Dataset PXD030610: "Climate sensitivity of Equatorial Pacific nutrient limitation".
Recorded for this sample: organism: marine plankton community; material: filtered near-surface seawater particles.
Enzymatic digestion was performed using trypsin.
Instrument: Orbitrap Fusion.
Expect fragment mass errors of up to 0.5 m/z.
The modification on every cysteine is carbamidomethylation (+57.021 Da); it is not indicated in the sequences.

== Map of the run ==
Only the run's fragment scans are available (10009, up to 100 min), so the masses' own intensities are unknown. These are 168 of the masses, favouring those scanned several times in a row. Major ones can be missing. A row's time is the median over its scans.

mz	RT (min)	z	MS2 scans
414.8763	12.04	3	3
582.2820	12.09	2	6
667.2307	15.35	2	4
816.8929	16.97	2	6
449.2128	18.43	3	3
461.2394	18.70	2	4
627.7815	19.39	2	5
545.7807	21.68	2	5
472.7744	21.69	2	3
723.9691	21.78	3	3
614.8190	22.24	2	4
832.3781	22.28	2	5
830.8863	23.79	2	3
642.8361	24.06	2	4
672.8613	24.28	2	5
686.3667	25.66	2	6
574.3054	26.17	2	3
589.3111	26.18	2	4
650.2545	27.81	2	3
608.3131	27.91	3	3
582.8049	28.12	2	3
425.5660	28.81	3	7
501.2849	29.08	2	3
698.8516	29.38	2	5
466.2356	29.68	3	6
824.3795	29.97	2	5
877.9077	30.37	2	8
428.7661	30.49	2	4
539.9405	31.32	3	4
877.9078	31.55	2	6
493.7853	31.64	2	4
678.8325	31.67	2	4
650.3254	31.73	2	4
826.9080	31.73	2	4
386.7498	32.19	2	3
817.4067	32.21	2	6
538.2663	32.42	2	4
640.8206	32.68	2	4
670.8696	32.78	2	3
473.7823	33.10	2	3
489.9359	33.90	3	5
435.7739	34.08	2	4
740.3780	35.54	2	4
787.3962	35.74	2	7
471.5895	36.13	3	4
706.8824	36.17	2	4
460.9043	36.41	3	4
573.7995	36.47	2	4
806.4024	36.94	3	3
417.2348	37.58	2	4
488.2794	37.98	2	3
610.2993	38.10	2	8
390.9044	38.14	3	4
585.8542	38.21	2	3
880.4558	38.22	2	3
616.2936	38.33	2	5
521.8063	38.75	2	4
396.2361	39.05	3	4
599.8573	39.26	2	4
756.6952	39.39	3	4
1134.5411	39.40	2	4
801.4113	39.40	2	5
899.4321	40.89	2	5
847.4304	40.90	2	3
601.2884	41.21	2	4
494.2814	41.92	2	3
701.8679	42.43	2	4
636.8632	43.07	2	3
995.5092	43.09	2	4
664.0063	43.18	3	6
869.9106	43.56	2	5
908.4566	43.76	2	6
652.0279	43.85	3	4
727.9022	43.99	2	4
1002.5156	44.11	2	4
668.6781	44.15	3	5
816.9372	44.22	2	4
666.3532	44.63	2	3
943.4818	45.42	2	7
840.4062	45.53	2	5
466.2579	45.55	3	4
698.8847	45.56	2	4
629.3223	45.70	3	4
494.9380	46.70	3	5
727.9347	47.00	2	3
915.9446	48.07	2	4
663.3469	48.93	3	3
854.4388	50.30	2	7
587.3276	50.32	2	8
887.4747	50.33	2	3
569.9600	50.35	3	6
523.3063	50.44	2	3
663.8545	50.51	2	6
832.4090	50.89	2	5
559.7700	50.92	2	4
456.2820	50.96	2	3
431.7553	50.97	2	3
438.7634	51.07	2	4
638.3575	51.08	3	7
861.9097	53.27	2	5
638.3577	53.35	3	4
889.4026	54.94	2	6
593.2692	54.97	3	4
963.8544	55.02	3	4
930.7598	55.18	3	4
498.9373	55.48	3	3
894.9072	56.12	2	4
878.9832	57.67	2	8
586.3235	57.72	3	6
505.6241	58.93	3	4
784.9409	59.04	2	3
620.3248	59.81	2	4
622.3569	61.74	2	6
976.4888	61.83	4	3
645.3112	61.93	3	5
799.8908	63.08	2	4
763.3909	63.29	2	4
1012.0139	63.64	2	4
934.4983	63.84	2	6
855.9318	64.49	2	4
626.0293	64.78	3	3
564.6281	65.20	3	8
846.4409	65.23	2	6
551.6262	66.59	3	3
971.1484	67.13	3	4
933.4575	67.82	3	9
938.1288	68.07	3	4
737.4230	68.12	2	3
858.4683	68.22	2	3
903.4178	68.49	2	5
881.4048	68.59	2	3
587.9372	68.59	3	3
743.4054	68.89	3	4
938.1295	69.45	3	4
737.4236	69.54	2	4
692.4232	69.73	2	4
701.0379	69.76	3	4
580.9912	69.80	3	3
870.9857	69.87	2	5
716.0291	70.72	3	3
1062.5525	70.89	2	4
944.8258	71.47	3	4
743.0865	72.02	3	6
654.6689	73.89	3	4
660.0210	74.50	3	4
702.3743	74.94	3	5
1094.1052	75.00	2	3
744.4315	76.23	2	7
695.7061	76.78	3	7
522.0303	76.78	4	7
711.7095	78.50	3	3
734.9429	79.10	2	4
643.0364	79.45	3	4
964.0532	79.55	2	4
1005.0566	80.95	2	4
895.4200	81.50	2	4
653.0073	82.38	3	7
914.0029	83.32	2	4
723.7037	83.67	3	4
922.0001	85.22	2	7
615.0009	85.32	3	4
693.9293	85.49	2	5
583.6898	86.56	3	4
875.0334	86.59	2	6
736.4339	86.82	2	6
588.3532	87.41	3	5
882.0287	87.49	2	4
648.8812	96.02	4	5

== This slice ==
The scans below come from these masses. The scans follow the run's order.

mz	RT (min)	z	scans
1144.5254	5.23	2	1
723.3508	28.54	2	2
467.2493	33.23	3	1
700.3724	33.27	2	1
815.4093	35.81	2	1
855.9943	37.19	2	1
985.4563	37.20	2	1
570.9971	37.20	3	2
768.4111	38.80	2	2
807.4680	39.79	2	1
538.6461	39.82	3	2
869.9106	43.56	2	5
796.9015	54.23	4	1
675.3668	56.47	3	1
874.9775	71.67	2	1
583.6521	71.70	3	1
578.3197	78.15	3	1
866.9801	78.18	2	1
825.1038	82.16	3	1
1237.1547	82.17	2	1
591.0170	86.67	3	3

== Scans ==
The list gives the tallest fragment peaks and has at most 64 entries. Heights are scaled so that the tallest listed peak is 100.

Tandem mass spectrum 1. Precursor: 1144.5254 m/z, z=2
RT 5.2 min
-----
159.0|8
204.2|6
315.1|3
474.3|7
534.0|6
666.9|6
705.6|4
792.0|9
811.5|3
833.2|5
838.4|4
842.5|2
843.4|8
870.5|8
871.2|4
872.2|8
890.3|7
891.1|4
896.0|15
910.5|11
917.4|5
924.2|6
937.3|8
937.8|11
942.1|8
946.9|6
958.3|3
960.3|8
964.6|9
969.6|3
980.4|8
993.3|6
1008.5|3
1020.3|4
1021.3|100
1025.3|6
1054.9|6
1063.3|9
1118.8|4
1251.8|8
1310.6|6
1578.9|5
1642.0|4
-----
Call: SNCECIEKVM(ox)LPSTATEFR
Posterior probability: 45%
Also possible: MDRTAGCVTGGEEIYLLCDK 10%
The fragments do not clearly separate these candidates.
Fragment ions (top candidate): 1021.3 = b8 or y9, 910.5 = b16-18^2, 474.3 = b4-17, 993.3 = a8, 811.5 = y7

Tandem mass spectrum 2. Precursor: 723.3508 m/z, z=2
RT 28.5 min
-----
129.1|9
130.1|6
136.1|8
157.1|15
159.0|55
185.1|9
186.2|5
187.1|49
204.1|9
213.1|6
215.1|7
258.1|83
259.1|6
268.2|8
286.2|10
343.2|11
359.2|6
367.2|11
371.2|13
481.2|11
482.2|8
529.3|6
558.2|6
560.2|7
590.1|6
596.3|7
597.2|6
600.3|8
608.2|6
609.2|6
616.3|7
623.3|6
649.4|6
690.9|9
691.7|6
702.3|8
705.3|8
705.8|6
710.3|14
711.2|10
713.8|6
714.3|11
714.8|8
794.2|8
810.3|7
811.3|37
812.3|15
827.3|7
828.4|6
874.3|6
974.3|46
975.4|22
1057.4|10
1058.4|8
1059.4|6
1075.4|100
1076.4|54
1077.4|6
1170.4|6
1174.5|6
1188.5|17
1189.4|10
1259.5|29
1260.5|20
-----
Call: SVAITYTNNDYGK
Posterior probability: 99%
Fragment ions: 1075.4 = y9, 258.1 = b3, 159.0 = a2, 1076.4 = y9 M+1, 187.1 = b2, 974.3 = y8, 811.3 = y7, 1259.5 = y11, 975.4 = y8 M+1, 1260.5 = y11 M+1, 1188.5 = y10, 812.3 = y7 M+1, 710.3 = y6, 371.2 = b4, 367.2 = y3, 343.2 = a4, 714.3 = precursor-18^2, 1189.4 = y10 M+1, 1057.4 = y9-18, 129.1 = y1-18, 204.1 = y2, 136.1 = imm(Y), 794.2 = y7-17, 482.2 = y4, 596.3 = y5, 1170.4 = y10-18

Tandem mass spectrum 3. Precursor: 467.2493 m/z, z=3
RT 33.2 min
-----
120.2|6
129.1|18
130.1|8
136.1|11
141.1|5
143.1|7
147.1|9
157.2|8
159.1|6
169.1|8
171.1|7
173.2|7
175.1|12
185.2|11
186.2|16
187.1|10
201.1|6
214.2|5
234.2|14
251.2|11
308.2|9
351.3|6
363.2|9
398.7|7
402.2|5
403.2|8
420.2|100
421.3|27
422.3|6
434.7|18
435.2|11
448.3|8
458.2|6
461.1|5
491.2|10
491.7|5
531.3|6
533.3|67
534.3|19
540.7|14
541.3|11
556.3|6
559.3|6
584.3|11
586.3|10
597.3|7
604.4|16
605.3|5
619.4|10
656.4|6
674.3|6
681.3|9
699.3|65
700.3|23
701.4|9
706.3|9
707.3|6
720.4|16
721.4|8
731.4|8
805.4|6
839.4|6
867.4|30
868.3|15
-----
Call: IHGIYDPAIGSTR
Posterior probability: 99%
Fragment ions: 420.2 = y4, 533.3 = y5, 699.3 = b6, 867.4 = b8, 700.3 = b6 M+1, 534.3 = y5 M+1, 434.7 = b8^2, 604.4 = y6, 868.3 = b8 M+1, 175.1 = y1, 251.2 = b2, 136.1 = imm(Y), 584.3 = b5, 491.2 = b9^2, 363.2 = y3, 681.3 = b6-18, 308.2 = b3, 403.2 = b4-18 or y4-17, 157.2 = y1-18, 398.7 = b7^2, 351.3 = y7^2, 556.3 = a5, 605.3 = y6 M+1, 402.2 = y4-18

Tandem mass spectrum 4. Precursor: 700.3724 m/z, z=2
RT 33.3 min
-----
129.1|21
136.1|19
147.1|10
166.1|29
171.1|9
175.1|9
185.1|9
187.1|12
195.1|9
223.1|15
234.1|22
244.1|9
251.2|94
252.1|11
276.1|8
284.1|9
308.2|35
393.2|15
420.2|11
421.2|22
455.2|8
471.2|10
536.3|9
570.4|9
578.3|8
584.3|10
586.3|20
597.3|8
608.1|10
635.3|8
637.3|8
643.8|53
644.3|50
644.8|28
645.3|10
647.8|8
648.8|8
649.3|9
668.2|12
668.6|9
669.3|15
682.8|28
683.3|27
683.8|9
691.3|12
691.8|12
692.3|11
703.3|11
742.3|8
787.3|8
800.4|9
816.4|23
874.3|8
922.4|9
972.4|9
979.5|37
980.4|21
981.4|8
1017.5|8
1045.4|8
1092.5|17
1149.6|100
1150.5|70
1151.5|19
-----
Same neutral mass as scan 3, at another charge and at about the same time. The peaks in common include scan 3's b2, b3, b5, y1 and y4.
Call: IHGIYDPAIGSTR
Posterior probability: 99%
Fragment ions: 1149.6 = y11, 251.2 = b2, 1150.5 = y11 M+1, 643.8 = y12^2, 979.5 = y9, 308.2 = b3, 683.3 = y7-18, 816.4 = y8, 421.2 = b4, 586.3 = y6-18, 136.1 = imm(Y), 1092.5 = y10, 223.1 = a2, 393.2 = a4, 691.3 = precursor-18^2, 420.2 = y4, 584.3 = b5, 175.1 = y1, 276.1 = y2

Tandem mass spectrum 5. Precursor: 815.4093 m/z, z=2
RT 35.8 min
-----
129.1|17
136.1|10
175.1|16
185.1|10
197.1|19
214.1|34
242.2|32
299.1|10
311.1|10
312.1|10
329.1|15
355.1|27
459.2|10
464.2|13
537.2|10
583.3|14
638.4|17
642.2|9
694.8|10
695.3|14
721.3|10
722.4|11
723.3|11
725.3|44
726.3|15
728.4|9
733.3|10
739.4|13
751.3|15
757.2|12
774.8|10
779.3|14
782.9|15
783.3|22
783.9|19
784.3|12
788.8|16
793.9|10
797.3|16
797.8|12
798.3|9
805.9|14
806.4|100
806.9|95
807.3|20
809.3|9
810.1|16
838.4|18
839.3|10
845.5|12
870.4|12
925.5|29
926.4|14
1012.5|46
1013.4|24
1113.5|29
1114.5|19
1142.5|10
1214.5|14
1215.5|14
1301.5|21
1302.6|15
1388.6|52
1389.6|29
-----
Call: unidentified

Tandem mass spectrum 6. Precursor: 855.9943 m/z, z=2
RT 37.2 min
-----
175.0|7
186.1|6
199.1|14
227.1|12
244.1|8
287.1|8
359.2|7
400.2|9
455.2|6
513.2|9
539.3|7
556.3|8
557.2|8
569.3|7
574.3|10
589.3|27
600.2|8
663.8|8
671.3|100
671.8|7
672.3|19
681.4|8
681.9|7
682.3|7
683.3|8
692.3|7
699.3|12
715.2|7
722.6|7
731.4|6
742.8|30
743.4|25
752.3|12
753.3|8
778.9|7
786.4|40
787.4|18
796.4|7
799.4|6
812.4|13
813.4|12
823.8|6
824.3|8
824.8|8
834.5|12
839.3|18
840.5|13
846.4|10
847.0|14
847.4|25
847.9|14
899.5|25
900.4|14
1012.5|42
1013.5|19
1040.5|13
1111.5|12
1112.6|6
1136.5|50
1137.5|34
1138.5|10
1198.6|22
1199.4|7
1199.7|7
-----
Call: IITGQSVLIDPSSRPK
Posterior probability: 99%
Fragment ions: 671.3 = y6, 1012.5 = y9, 786.4 = y7, 742.8 = y14^2, 899.5 = y8, 1198.6 = y11, 1013.5 = y9 M+1, 787.4 = y7 M+1, 900.4 = y8 M+1, 199.1 = a2, 847.0 = precursor-18^2, 1040.5 = b10, 812.4 = b8, 1111.5 = y10, 227.1 = b2, 699.3 = b7, 574.3 = y5, 400.2 = y3, 513.2 = b5, 556.3 = y10^2 or y5-18, 663.8 = y12^2, 600.2 = b6, 244.1 = y2, 681.4 = b7-18, 692.3 = y13^2, 799.4 = y15^2, 1112.6 = y10 M+1

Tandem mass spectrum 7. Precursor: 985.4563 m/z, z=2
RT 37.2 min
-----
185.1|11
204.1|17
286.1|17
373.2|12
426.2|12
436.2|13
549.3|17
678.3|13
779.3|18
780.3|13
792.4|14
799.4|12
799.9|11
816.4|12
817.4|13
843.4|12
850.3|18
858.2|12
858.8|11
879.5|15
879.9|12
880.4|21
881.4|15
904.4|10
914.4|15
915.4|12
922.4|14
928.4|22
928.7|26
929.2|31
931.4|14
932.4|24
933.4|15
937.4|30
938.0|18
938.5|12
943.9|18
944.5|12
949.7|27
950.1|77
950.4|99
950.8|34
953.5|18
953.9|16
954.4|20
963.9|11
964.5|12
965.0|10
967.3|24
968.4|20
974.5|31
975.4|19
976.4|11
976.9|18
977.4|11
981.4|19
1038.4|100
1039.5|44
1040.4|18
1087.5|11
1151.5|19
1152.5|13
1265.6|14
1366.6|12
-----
Call: N(deam)GISACTNIGTTTELNM(ox)R
Posterior probability: 98%
Fragment ions: 1038.4 = y9, 1039.5 = y9 M+1, 932.4 = b9, 880.4 = y7, 981.4 = y8, 1151.5 = y10, 779.3 = y6, 286.1 = b3, 549.3 = y4, 914.4 = b9-18, 933.4 = b9 M+1, 881.4 = y7 M+1, 1265.6 = y11, 678.3 = y5, 1152.5 = y10 M+1, 436.2 = y3, 426.2 = b5-18, 373.2 = b4, 1366.6 = y12, 799.4 = y14^2, 904.4 = a9

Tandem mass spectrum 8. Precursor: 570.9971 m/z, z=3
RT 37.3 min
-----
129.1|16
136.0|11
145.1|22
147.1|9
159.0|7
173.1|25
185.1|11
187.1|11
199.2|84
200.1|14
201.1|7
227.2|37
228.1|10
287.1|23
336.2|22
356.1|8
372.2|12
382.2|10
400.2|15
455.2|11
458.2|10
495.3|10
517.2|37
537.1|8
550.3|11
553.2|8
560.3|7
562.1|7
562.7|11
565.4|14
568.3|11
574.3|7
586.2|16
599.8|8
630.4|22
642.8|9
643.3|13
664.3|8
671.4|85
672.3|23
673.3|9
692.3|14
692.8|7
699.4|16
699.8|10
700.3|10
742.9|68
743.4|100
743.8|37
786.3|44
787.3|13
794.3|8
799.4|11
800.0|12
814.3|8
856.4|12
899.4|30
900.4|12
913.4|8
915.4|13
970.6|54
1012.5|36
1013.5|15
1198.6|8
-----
Same neutral mass as scan 6, in a different charge state and at about the same time. Recurring here: that scan's y5, y6, y7, y8, y9, y11, y13^2 and y15^2.
Call: IITGQSVLIDPSSRPK
Posterior probability: 99%
Fragment ions: 743.4 = y14^2, 671.4 = y6, 199.2 = a2, 786.3 = y7, 227.2 = b2, 1012.5 = y9, 899.4 = y8, 672.3 = y6 M+1, 336.2 = y6^2, 129.1 = y1-18, 699.4 = b7, 400.2 = y3, 1013.5 = y9 M+1, 692.3 = y13^2, 787.3 = y7 M+1, 900.4 = y8 M+1, 799.4 = y15^2, 495.3 = b5-18, 382.2 = y3-18, 147.1 = y1, 599.8 = y11^2, 794.3 = b8-18, 1198.6 = y11, 664.3 = y12^2, 560.3 = b11-18^2, 574.3 = y5

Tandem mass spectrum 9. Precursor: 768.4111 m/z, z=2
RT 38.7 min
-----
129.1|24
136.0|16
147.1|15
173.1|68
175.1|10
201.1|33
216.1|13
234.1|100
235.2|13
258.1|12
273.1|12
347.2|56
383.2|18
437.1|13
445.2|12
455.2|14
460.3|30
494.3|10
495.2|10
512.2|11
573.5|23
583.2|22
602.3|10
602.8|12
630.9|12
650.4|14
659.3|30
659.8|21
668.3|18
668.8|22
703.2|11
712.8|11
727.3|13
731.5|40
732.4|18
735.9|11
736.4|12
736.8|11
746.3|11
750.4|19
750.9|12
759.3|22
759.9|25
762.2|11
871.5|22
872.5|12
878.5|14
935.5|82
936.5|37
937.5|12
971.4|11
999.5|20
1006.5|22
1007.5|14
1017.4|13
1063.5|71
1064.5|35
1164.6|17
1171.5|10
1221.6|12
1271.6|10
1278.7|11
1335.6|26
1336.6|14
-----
Call: no confident match

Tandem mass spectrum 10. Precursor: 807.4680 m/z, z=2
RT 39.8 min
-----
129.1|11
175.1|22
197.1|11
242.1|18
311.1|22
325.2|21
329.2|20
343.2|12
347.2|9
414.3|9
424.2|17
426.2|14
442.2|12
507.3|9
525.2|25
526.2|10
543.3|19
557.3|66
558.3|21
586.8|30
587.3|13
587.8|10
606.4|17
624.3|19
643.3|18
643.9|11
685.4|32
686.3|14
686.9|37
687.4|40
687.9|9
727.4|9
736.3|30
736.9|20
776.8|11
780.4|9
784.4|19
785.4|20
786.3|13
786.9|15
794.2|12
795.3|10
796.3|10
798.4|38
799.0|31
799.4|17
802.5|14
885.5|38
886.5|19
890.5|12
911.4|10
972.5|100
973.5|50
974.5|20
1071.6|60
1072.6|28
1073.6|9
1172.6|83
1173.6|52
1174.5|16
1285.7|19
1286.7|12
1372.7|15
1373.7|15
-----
Call: AAVSLTVSTVKPLGDR
Posterior probability: 99%
Fragment ions: 972.5 = y9, 1172.6 = y11, 557.3 = y5, 1071.6 = y10, 1173.6 = y11 M+1, 973.5 = y9 M+1, 687.4 = y13^2, 885.5 = y8, 798.4 = precursor-18^2, 685.4 = y6, 586.8 = y11^2, 736.3 = y14^2, 1072.6 = y10 M+1, 525.2 = b6-18, 175.1 = y1, 311.1 = b4-18, 558.3 = y5 M+1, 329.2 = b4, 886.5 = y8 M+1, 1285.7 = y12, 784.4 = y7, 624.3 = b7-18, 543.3 = b6, 643.3 = y12^2, 242.1 = b3, 424.2 = b5-18, 1372.7 = y13, 1373.7 = y13 M+1, 686.3 = y6 M+1, 1286.7 = y12 M+1, 442.2 = b5, 911.4 = b10-18, 526.2 = b6-18 M+1, 347.2 = y3, 414.3 = a5

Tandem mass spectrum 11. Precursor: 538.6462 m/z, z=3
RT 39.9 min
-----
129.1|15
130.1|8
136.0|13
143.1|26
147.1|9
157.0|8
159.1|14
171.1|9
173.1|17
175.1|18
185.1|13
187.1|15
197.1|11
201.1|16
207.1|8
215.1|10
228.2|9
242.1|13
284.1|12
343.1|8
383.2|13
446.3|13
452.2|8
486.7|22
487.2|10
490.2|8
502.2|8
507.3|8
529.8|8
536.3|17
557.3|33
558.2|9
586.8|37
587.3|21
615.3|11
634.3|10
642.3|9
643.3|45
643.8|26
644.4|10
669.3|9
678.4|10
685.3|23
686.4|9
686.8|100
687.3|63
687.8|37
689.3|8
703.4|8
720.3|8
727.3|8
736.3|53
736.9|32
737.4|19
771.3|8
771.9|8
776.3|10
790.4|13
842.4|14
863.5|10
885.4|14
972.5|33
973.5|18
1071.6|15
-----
Same neutral mass as scan 10, in a different charge state and at about the same time. Shared peaks include scan 10's y5, y6, y8, y9, y10, y11^2, y12^2 and y14^2.
Call: AAVSLTVSTVKPLGDR
Posterior probability: 99%
Fragment ions: 686.8 = y13^2, 736.3 = y14^2, 643.3 = y12^2, 586.8 = y11^2, 557.3 = y5, 972.5 = y9, 143.1 = b2, 685.3 = y6, 486.7 = y9^2, 175.1 = y1, 973.5 = y9 M+1, 536.3 = y10^2, 1071.6 = y10, 885.4 = y8, 242.1 = b3, 634.3 = b13^2 or y12-18^2, 642.3 = b7, 558.2 = y5 M+1, 686.4 = y6 M+1, 771.9 = y15^2, 720.3 = b15^2, 529.8 = b11^2, 343.1 = y6^2, 727.3 = y14-18^2, 157.0 = y1-18

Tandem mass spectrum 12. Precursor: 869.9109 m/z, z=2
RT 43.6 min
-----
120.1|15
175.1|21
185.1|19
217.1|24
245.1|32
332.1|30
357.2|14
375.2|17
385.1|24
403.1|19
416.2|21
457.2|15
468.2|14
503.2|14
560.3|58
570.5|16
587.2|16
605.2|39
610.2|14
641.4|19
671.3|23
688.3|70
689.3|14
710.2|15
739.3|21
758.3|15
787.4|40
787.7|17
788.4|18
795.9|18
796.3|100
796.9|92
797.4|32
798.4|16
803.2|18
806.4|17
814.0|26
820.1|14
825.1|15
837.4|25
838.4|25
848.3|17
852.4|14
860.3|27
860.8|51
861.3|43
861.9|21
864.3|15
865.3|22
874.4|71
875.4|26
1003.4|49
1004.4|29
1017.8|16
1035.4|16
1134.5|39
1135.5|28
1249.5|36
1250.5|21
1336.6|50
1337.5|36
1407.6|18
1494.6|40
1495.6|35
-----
Call: FPSASDMESVQGSIQR
Posterior probability: 99%
Fragment ions: 796.3 = y15^2, 874.4 = y8, 688.3 = y6, 560.3 = y5, 860.8 = precursor-18^2, 1336.6 = y12, 1003.4 = y9, 787.4 = y7, 1494.6 = y14, 1134.5 = y10, 605.2 = b6, 1249.5 = y11, 1337.5 = y12 M+1, 1495.6 = y14 M+1, 245.1 = b2, 332.1 = b3, 1004.4 = y9 M+1, 1135.5 = y10 M+1, 875.4 = y8 M+1, 385.1 = b4-18, 217.1 = a2, 671.3 = y6-17, 865.3 = b8, 1250.5 = y11 M+1, 416.2 = y3, 175.1 = y1, 403.1 = b4, 1407.6 = y13, 375.2 = a4, 587.2 = b6-18, 689.3 = y6 M+1, 503.2 = y4

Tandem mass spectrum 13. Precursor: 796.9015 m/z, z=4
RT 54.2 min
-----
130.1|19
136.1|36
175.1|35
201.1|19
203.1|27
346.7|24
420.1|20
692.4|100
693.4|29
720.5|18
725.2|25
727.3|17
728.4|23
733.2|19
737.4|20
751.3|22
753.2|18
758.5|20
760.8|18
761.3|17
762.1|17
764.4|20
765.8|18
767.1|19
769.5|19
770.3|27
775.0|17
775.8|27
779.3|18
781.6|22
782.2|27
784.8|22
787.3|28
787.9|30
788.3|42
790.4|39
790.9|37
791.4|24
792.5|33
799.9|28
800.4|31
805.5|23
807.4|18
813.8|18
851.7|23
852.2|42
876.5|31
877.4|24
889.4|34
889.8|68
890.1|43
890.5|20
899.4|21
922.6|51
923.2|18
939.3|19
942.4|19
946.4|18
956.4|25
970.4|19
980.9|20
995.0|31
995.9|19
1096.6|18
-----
Call: TTGCVLDSGDGVSHTVPIYEGYALPHAIVR
Posterior probability: 99%
Fragment ions: 692.4 = y6, 889.8 = y25^3, 922.6 = y26^3, 852.2 = y24^3, 136.1 = imm(Y), 175.1 = y1, 792.5 = precursor-18^4, 995.0 = y28^3, 876.5 = y8, 693.4 = y6 M+1, 799.9 = y14^2, 203.1 = b2, 346.7 = y6^2, 805.5 = y7, 784.8 = b16-18^2 or y22^3, 980.9 = b19^2, 420.1 = b4, 1096.6 = y10, 727.3 = y20^3

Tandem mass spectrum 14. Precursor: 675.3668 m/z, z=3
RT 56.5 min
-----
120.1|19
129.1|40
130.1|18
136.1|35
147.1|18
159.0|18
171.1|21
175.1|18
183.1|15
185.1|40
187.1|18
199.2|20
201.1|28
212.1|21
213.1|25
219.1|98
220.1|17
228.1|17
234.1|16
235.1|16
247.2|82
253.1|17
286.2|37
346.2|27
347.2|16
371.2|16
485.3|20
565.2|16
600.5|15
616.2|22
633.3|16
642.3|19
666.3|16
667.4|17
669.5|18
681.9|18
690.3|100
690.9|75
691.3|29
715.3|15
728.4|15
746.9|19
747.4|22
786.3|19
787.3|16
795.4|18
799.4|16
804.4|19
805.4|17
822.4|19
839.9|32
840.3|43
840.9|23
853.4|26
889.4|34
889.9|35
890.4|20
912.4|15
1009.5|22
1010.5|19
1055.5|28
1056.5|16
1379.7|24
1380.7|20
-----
Call: VFVADLPNLSDGQLAHISK
Posterior probability: 99%
Fragment ions: 690.3 = y13^2, 219.1 = a2, 247.2 = b2, 840.3 = y16^2, 129.1 = y1-18, 889.9 = y17^2, 1055.5 = y10, 346.2 = b3, 853.4 = y8, 1379.7 = y13, 747.4 = y14^2, 1380.7 = y13 M+1, 642.3 = y12^2 or y18^3, 804.4 = y15^2, 120.1 = imm(F), 147.1 = y1, 795.4 = y15-18^2, 669.5 = precursor-18^3, 234.1 = y2

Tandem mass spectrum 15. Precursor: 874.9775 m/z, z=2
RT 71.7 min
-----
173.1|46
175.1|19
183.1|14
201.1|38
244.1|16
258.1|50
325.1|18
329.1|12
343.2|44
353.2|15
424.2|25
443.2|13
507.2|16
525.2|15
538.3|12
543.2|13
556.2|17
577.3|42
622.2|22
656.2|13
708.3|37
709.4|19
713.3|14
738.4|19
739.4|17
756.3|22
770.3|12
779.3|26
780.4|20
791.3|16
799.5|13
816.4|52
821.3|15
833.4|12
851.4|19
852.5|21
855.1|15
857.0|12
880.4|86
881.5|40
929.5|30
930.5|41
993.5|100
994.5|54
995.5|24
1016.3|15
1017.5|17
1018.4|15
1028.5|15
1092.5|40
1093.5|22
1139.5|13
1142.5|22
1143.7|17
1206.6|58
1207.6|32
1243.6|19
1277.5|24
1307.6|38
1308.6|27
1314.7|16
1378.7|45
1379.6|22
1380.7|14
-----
Call: TVGLATNVLTAMGM(ox)VVR
Posterior probability: 95%
Fragment ions: 993.5 = y9, 880.4 = y8, 1206.6 = y11, 994.5 = y9 M+1, 258.1 = b3, 173.1 = a2, 1378.7 = y13, 343.2 = a4, 577.3 = y5, 881.5 = y8 M+1, 1092.5 = y10, 1307.6 = y12, 201.1 = b2, 708.3 = y6, 1207.6 = y11 M+1, 1308.6 = y12 M+1, 779.3 = y7, 424.2 = b5-18, 756.3 = b8, 1379.6 = y13 M+1, 1093.5 = y10 M+1, 852.5 = b9-17, 175.1 = y1, 851.4 = b9-18, 709.4 = y6 M+1, 738.4 = b8-18, 525.2 = b6-18, 353.2 = b4-18, 183.1 = b2-18, 543.2 = b6

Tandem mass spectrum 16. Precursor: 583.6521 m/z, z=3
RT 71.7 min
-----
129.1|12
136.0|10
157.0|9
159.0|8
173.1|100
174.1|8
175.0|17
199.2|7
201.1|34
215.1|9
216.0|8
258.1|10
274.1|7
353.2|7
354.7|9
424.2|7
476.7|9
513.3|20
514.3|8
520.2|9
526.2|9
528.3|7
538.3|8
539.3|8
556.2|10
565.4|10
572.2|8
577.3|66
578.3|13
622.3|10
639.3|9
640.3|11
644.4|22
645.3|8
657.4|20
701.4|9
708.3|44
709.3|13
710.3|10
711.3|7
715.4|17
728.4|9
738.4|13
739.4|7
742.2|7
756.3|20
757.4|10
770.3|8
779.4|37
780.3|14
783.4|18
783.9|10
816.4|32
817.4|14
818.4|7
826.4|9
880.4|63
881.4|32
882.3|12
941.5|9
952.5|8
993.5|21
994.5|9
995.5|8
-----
The same neutral mass as scan 15, at another charge and at about the same time. Shared peaks include that scan's b3, b8, y1, y5, y6, y7, y8 and y9.
Call: TVGLATNVLTAMGM(ox)VVR
Posterior probability: 99%
Fragment ions: 173.1 = a2, 577.3 = y5, 880.4 = y8, 708.3 = y6, 779.4 = y7, 201.1 = b2, 881.4 = y8 M+1, 993.5 = y9, 756.3 = b8, 657.4 = b7, 175.0 = y1, 780.3 = y7 M+1, 578.3 = y5 M+1, 709.3 = y6 M+1, 738.4 = b15^2 or b8-18, 640.3 = b7-17, 757.4 = b8 M+1, 258.1 = b3, 520.2 = y4, 994.5 = y9 M+1, 639.3 = b7-18, 157.0 = y1-18, 476.7 = b10-18^2, 354.7 = y6^2, 952.5 = b10-18, 424.2 = b5-18, 274.1 = y2, 353.2 = b4-18

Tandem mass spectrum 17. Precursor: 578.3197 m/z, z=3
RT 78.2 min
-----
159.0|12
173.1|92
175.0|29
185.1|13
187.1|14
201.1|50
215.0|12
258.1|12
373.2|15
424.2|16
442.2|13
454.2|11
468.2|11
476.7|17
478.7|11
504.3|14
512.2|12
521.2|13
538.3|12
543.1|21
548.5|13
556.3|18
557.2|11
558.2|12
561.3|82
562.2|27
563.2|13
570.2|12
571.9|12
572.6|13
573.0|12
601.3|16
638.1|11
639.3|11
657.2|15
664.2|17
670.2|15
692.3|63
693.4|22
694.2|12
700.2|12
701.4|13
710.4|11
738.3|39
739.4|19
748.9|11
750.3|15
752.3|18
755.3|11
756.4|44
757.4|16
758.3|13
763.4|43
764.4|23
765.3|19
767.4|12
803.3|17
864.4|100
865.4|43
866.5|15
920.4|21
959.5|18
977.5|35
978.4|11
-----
Against scan 16, the neutral mass is about 16.00 Da lighter. Recurring here: that scan's b2, b3, b8 and y1. Moved by the same mass: scan 16's y4 to 504.3, y5 to 561.3, y6 to 692.3, y7 to 763.4, y8 to 864.4.
Call: TVGLATNVLTAMGMVVR
Posterior probability: 99%
Fragment ions: 864.4 = y8, 173.1 = a2, 561.3 = y5, 692.3 = y6, 201.1 = b2, 756.4 = b8, 763.4 = y7, 865.4 = y8 M+1, 738.3 = y14^2, 977.5 = y9, 175.0 = y1, 562.2 = y5 M+1, 764.4 = y7 M+1, 693.4 = y6 M+1, 757.4 = b8 M+1, 373.2 = y3, 187.1 = y3^2, 504.3 = y4, 572.6 = precursor-18^3, 442.2 = b5, 521.2 = b11^2, 258.1 = b3, 639.3 = b7-18, 978.4 = y9 M+1

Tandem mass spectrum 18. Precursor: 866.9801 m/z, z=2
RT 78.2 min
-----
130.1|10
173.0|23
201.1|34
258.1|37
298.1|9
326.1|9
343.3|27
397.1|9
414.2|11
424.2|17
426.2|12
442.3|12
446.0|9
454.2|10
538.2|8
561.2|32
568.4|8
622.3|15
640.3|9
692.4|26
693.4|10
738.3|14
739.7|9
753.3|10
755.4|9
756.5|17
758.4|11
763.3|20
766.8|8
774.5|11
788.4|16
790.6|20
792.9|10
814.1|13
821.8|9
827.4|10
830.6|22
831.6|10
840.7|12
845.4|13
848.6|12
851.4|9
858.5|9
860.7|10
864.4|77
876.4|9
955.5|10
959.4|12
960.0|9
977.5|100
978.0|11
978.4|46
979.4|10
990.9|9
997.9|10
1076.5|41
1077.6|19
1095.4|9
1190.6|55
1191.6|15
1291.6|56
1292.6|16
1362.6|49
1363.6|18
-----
Same neutral mass as scan 17, in a different charge state and at about the same time. Recurring here: that scan's b3, b5, b8, y5, y6, y7, y8 and y9.
Call: TVGLATNVLTAMGMVVR
Posterior probability: 99%
Fragment ions: 977.5 = y9, 864.4 = y8, 1291.6 = y12, 1190.6 = y11, 1362.6 = y13, 1076.5 = y10, 258.1 = b3, 201.1 = b2, 561.2 = y5, 343.3 = a4, 692.4 = y6, 173.0 = a2, 763.3 = y7, 1077.6 = y10 M+1, 1363.6 = y13 M+1, 756.5 = b8, 424.2 = b5-18, 1292.6 = y12 M+1, 1191.6 = y11 M+1, 738.3 = b8-18 or y14^2, 959.4 = y9-18, 442.3 = b5, 414.2 = a5, 693.4 = y6 M+1, 640.3 = b7-17, 851.4 = b9-18, 766.8 = y15^2

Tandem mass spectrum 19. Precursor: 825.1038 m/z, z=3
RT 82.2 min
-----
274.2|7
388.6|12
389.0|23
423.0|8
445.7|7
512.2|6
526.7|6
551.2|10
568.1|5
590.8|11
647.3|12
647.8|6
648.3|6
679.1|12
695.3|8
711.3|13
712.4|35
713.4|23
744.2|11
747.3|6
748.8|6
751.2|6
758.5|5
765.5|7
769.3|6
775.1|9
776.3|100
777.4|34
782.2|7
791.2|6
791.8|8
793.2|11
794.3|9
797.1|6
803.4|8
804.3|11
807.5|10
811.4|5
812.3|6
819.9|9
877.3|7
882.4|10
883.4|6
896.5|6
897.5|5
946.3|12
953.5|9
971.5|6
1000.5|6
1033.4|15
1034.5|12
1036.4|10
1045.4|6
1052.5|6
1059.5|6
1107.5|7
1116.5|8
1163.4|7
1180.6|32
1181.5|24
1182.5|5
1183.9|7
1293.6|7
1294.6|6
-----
Call: ELIGQGIGNAVAGLFSGLPGAGATM(ox)R
Posterior probability: 99%
Fragment ions: 776.3 = y8, 712.4 = b15-18^2, 777.4 = y8 M+1, 1180.6 = y12, 1181.5 = y12 M+1, 1033.4 = y11, 711.3 = b7 or y15^2, 946.3 = y10, 647.3 = y13^2 or b14^2, 679.1 = y7, 388.6 = y8^2, 590.8 = b13^2 or y12^2, 793.2 = b17^2, 551.2 = y5, 882.4 = b9, 953.5 = b10, 1116.5 = y24^2, 423.0 = y3, 883.4 = b9 M+1, 1059.5 = y23^2, 1052.5 = b11

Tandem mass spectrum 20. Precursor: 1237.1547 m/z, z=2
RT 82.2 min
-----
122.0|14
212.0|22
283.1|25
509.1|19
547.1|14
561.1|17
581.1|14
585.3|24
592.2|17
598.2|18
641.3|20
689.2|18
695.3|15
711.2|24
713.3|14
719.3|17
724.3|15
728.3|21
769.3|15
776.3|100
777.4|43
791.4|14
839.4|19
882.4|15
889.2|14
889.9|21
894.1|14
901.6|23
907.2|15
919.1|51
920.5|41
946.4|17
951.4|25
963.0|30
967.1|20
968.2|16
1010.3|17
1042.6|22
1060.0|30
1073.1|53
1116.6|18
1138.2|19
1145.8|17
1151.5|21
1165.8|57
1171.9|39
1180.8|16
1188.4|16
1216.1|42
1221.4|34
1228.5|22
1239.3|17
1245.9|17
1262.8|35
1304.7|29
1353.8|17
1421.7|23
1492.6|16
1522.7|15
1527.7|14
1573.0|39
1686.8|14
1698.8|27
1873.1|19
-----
The same neutral mass as scan 19, in a different charge state and at about the same time. Shared peaks include that scan's b9, y8 and y10.
Call: ELIGQGIGNAVAGLFSGLPGAGATM(ox)R
Posterior probability: 85%
Fragment ions: 776.3 = y8, 777.4 = y8 M+1, 711.2 = b7, 1421.7 = y15, 967.1 = y21^2, 598.2 = b6, 946.4 = y10, 882.4 = b9, 889.2 = y9, 1527.7 = b16, 581.1 = b6-17

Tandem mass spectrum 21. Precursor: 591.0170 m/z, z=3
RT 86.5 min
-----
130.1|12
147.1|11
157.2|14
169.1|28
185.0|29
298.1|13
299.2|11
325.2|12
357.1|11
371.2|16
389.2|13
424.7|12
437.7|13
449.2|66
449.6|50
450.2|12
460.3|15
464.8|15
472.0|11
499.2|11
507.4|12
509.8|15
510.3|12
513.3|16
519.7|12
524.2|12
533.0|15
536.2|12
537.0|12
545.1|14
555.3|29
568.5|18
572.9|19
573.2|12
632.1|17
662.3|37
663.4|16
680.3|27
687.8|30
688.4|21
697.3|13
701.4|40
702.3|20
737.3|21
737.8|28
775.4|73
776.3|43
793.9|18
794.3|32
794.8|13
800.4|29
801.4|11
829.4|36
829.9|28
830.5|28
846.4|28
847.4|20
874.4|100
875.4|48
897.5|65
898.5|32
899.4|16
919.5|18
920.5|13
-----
Call: IALVQDLVPVLEQIAK plus a sodium ion in place of a proton (+21.982 Da), site not determined
Posterior probability: 90%
Fragment ions: 874.4 = b8, 775.4 = b7, 449.2 = y8^2, 897.5 = y8, 875.4 = b8 M+1, 776.3 = b7 M+1, 701.4 = y6, 662.3 = b6, 829.4 = y15^2, 898.5 = y8 M+1, 794.3 = y14^2, 687.8 = y12^2, 185.0 = b2, 555.3 = y10^2, 800.4 = y7, 737.3 = y13^2, 702.3 = y6 M+1, 663.4 = b6 M+1, 298.1 = b3, 437.7 = b8^2, 130.1 = y1-17, 147.1 = y1, 801.4 = y7 M+1

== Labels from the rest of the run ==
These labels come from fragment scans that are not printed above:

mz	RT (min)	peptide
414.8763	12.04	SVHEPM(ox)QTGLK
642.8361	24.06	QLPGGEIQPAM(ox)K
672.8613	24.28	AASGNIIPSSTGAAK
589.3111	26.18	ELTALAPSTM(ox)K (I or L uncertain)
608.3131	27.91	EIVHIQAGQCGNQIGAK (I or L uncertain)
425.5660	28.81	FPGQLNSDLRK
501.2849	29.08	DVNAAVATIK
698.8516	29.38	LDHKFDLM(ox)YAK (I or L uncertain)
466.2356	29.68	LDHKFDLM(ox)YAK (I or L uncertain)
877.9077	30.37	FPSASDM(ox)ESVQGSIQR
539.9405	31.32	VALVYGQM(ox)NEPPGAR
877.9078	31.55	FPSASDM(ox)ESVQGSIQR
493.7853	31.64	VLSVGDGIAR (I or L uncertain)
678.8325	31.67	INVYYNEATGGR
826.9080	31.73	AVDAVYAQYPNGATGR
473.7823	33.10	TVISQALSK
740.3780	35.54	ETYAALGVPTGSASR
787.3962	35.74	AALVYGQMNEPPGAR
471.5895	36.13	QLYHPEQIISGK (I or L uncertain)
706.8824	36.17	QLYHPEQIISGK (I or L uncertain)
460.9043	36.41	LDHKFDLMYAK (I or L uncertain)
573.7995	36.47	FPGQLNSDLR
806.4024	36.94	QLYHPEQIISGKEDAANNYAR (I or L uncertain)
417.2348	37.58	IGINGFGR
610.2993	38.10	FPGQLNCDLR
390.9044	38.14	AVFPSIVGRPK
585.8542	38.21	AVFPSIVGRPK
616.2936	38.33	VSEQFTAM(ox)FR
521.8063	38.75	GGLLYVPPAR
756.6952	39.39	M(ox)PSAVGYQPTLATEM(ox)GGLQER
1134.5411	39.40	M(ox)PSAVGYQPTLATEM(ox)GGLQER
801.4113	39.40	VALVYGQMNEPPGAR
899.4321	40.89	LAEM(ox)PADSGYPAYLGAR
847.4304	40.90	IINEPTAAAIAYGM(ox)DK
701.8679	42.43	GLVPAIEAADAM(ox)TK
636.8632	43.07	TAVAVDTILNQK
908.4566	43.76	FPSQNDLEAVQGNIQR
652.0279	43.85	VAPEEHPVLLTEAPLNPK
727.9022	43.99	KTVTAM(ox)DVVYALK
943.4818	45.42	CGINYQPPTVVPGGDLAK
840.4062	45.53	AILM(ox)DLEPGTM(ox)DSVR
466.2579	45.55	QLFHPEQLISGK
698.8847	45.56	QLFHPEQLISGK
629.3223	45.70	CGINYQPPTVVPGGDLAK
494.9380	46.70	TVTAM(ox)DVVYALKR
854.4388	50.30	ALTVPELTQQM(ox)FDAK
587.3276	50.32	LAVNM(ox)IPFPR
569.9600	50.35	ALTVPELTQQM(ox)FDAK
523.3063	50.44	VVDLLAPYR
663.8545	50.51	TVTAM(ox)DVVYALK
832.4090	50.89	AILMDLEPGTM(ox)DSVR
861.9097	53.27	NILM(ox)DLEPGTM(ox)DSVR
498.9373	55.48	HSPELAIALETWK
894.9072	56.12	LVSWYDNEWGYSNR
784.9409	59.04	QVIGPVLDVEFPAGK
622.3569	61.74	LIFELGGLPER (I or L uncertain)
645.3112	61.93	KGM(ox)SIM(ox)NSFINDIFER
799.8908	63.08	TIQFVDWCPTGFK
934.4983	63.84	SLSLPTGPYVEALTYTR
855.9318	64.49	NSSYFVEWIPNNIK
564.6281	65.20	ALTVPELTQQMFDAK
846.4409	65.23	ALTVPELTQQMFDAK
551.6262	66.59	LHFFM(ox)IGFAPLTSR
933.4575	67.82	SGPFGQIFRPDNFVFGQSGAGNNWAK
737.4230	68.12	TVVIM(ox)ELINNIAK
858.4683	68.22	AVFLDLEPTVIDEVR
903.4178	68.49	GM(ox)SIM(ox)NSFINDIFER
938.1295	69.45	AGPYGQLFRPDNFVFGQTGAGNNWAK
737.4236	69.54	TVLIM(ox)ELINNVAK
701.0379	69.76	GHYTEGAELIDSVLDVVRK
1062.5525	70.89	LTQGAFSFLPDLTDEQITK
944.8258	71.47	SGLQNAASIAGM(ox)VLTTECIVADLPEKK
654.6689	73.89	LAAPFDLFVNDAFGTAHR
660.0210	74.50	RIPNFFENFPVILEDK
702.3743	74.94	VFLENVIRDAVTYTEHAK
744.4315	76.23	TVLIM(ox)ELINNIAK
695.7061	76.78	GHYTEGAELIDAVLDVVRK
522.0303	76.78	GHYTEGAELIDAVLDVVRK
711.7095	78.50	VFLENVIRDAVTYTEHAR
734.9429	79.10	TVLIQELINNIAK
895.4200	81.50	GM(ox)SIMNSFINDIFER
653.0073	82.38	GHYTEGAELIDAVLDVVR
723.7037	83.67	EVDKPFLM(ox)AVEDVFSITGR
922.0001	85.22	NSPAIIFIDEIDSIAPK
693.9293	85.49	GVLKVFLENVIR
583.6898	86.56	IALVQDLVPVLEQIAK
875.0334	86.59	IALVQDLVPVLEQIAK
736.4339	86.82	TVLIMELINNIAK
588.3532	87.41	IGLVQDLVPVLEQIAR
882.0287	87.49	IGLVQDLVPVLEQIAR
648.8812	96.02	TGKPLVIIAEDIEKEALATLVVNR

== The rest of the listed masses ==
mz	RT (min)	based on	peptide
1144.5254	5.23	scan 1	SNCECIEKVM(ox)LPSTATEFR (only a guess)
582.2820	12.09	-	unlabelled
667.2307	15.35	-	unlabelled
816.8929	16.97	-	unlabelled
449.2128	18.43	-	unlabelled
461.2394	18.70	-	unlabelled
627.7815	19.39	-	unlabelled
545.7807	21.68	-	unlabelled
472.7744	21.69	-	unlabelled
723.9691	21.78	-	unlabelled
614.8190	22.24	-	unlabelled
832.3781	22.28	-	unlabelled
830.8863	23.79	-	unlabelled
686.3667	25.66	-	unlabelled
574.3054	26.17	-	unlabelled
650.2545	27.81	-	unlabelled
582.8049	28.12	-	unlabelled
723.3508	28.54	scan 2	SVAITYTNNDYGK
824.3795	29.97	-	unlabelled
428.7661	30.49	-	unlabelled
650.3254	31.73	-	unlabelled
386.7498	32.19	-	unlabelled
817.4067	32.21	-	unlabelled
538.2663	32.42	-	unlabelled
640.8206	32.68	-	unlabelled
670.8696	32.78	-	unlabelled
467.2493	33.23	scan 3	IHGIYDPAIGSTR
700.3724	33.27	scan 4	IHGIYDPAIGSTR
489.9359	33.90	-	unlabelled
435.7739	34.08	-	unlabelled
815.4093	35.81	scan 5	unlabelled
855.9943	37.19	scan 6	IITGQSVLIDPSSRPK
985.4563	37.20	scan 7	N(deam)GISACTNIGTTTELNM(ox)R
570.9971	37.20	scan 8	IITGQSVLIDPSSRPK
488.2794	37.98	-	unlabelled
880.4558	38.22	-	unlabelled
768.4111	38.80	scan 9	unlabelled
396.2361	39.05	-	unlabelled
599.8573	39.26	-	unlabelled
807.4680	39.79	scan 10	AAVSLTVSTVKPLGDR
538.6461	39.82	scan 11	AAVSLTVSTVKPLGDR
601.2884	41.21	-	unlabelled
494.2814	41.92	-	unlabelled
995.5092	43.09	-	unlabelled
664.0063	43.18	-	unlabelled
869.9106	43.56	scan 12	FPSASDMESVQGSIQR
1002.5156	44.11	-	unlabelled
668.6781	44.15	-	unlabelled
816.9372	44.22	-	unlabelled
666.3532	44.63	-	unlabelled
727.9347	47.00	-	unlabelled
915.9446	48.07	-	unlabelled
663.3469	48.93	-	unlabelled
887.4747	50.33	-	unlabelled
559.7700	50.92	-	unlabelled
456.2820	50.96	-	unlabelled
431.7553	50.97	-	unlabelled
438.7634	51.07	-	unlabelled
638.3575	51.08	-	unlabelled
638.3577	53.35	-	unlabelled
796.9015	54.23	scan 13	TTGCVLDSGDGVSHTVPIYEGYALPHAIVR
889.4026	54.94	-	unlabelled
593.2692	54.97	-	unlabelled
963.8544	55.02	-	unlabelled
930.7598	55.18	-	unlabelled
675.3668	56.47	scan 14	VFVADLPNLSDGQLAHISK
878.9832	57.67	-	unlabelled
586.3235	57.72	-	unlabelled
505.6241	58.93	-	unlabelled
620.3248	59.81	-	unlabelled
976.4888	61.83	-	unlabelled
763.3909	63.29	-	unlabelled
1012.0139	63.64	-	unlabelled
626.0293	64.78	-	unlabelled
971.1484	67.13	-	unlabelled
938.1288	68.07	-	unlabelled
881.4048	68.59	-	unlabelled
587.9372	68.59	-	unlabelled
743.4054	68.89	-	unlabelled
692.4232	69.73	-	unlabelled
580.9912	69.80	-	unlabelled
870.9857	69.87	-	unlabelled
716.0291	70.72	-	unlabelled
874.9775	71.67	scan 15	TVGLATNVLTAMGM(ox)VVR
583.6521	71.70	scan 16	TVGLATNVLTAMGM(ox)VVR
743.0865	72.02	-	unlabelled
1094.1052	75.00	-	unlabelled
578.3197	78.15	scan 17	TVGLATNVLTAMGMVVR
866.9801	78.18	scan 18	TVGLATNVLTAMGMVVR
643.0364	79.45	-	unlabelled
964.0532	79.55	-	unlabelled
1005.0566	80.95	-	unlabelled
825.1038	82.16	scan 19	ELIGQGIGNAVAGLFSGLPGAGATM(ox)R
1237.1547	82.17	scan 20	ELIGQGIGNAVAGLFSGLPGAGATM(ox)R
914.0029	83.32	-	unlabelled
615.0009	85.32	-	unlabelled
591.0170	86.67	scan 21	IALVQDLVPVLEQIAK with a sodium ion in place of a proton (+21.982 Da); the site is not settled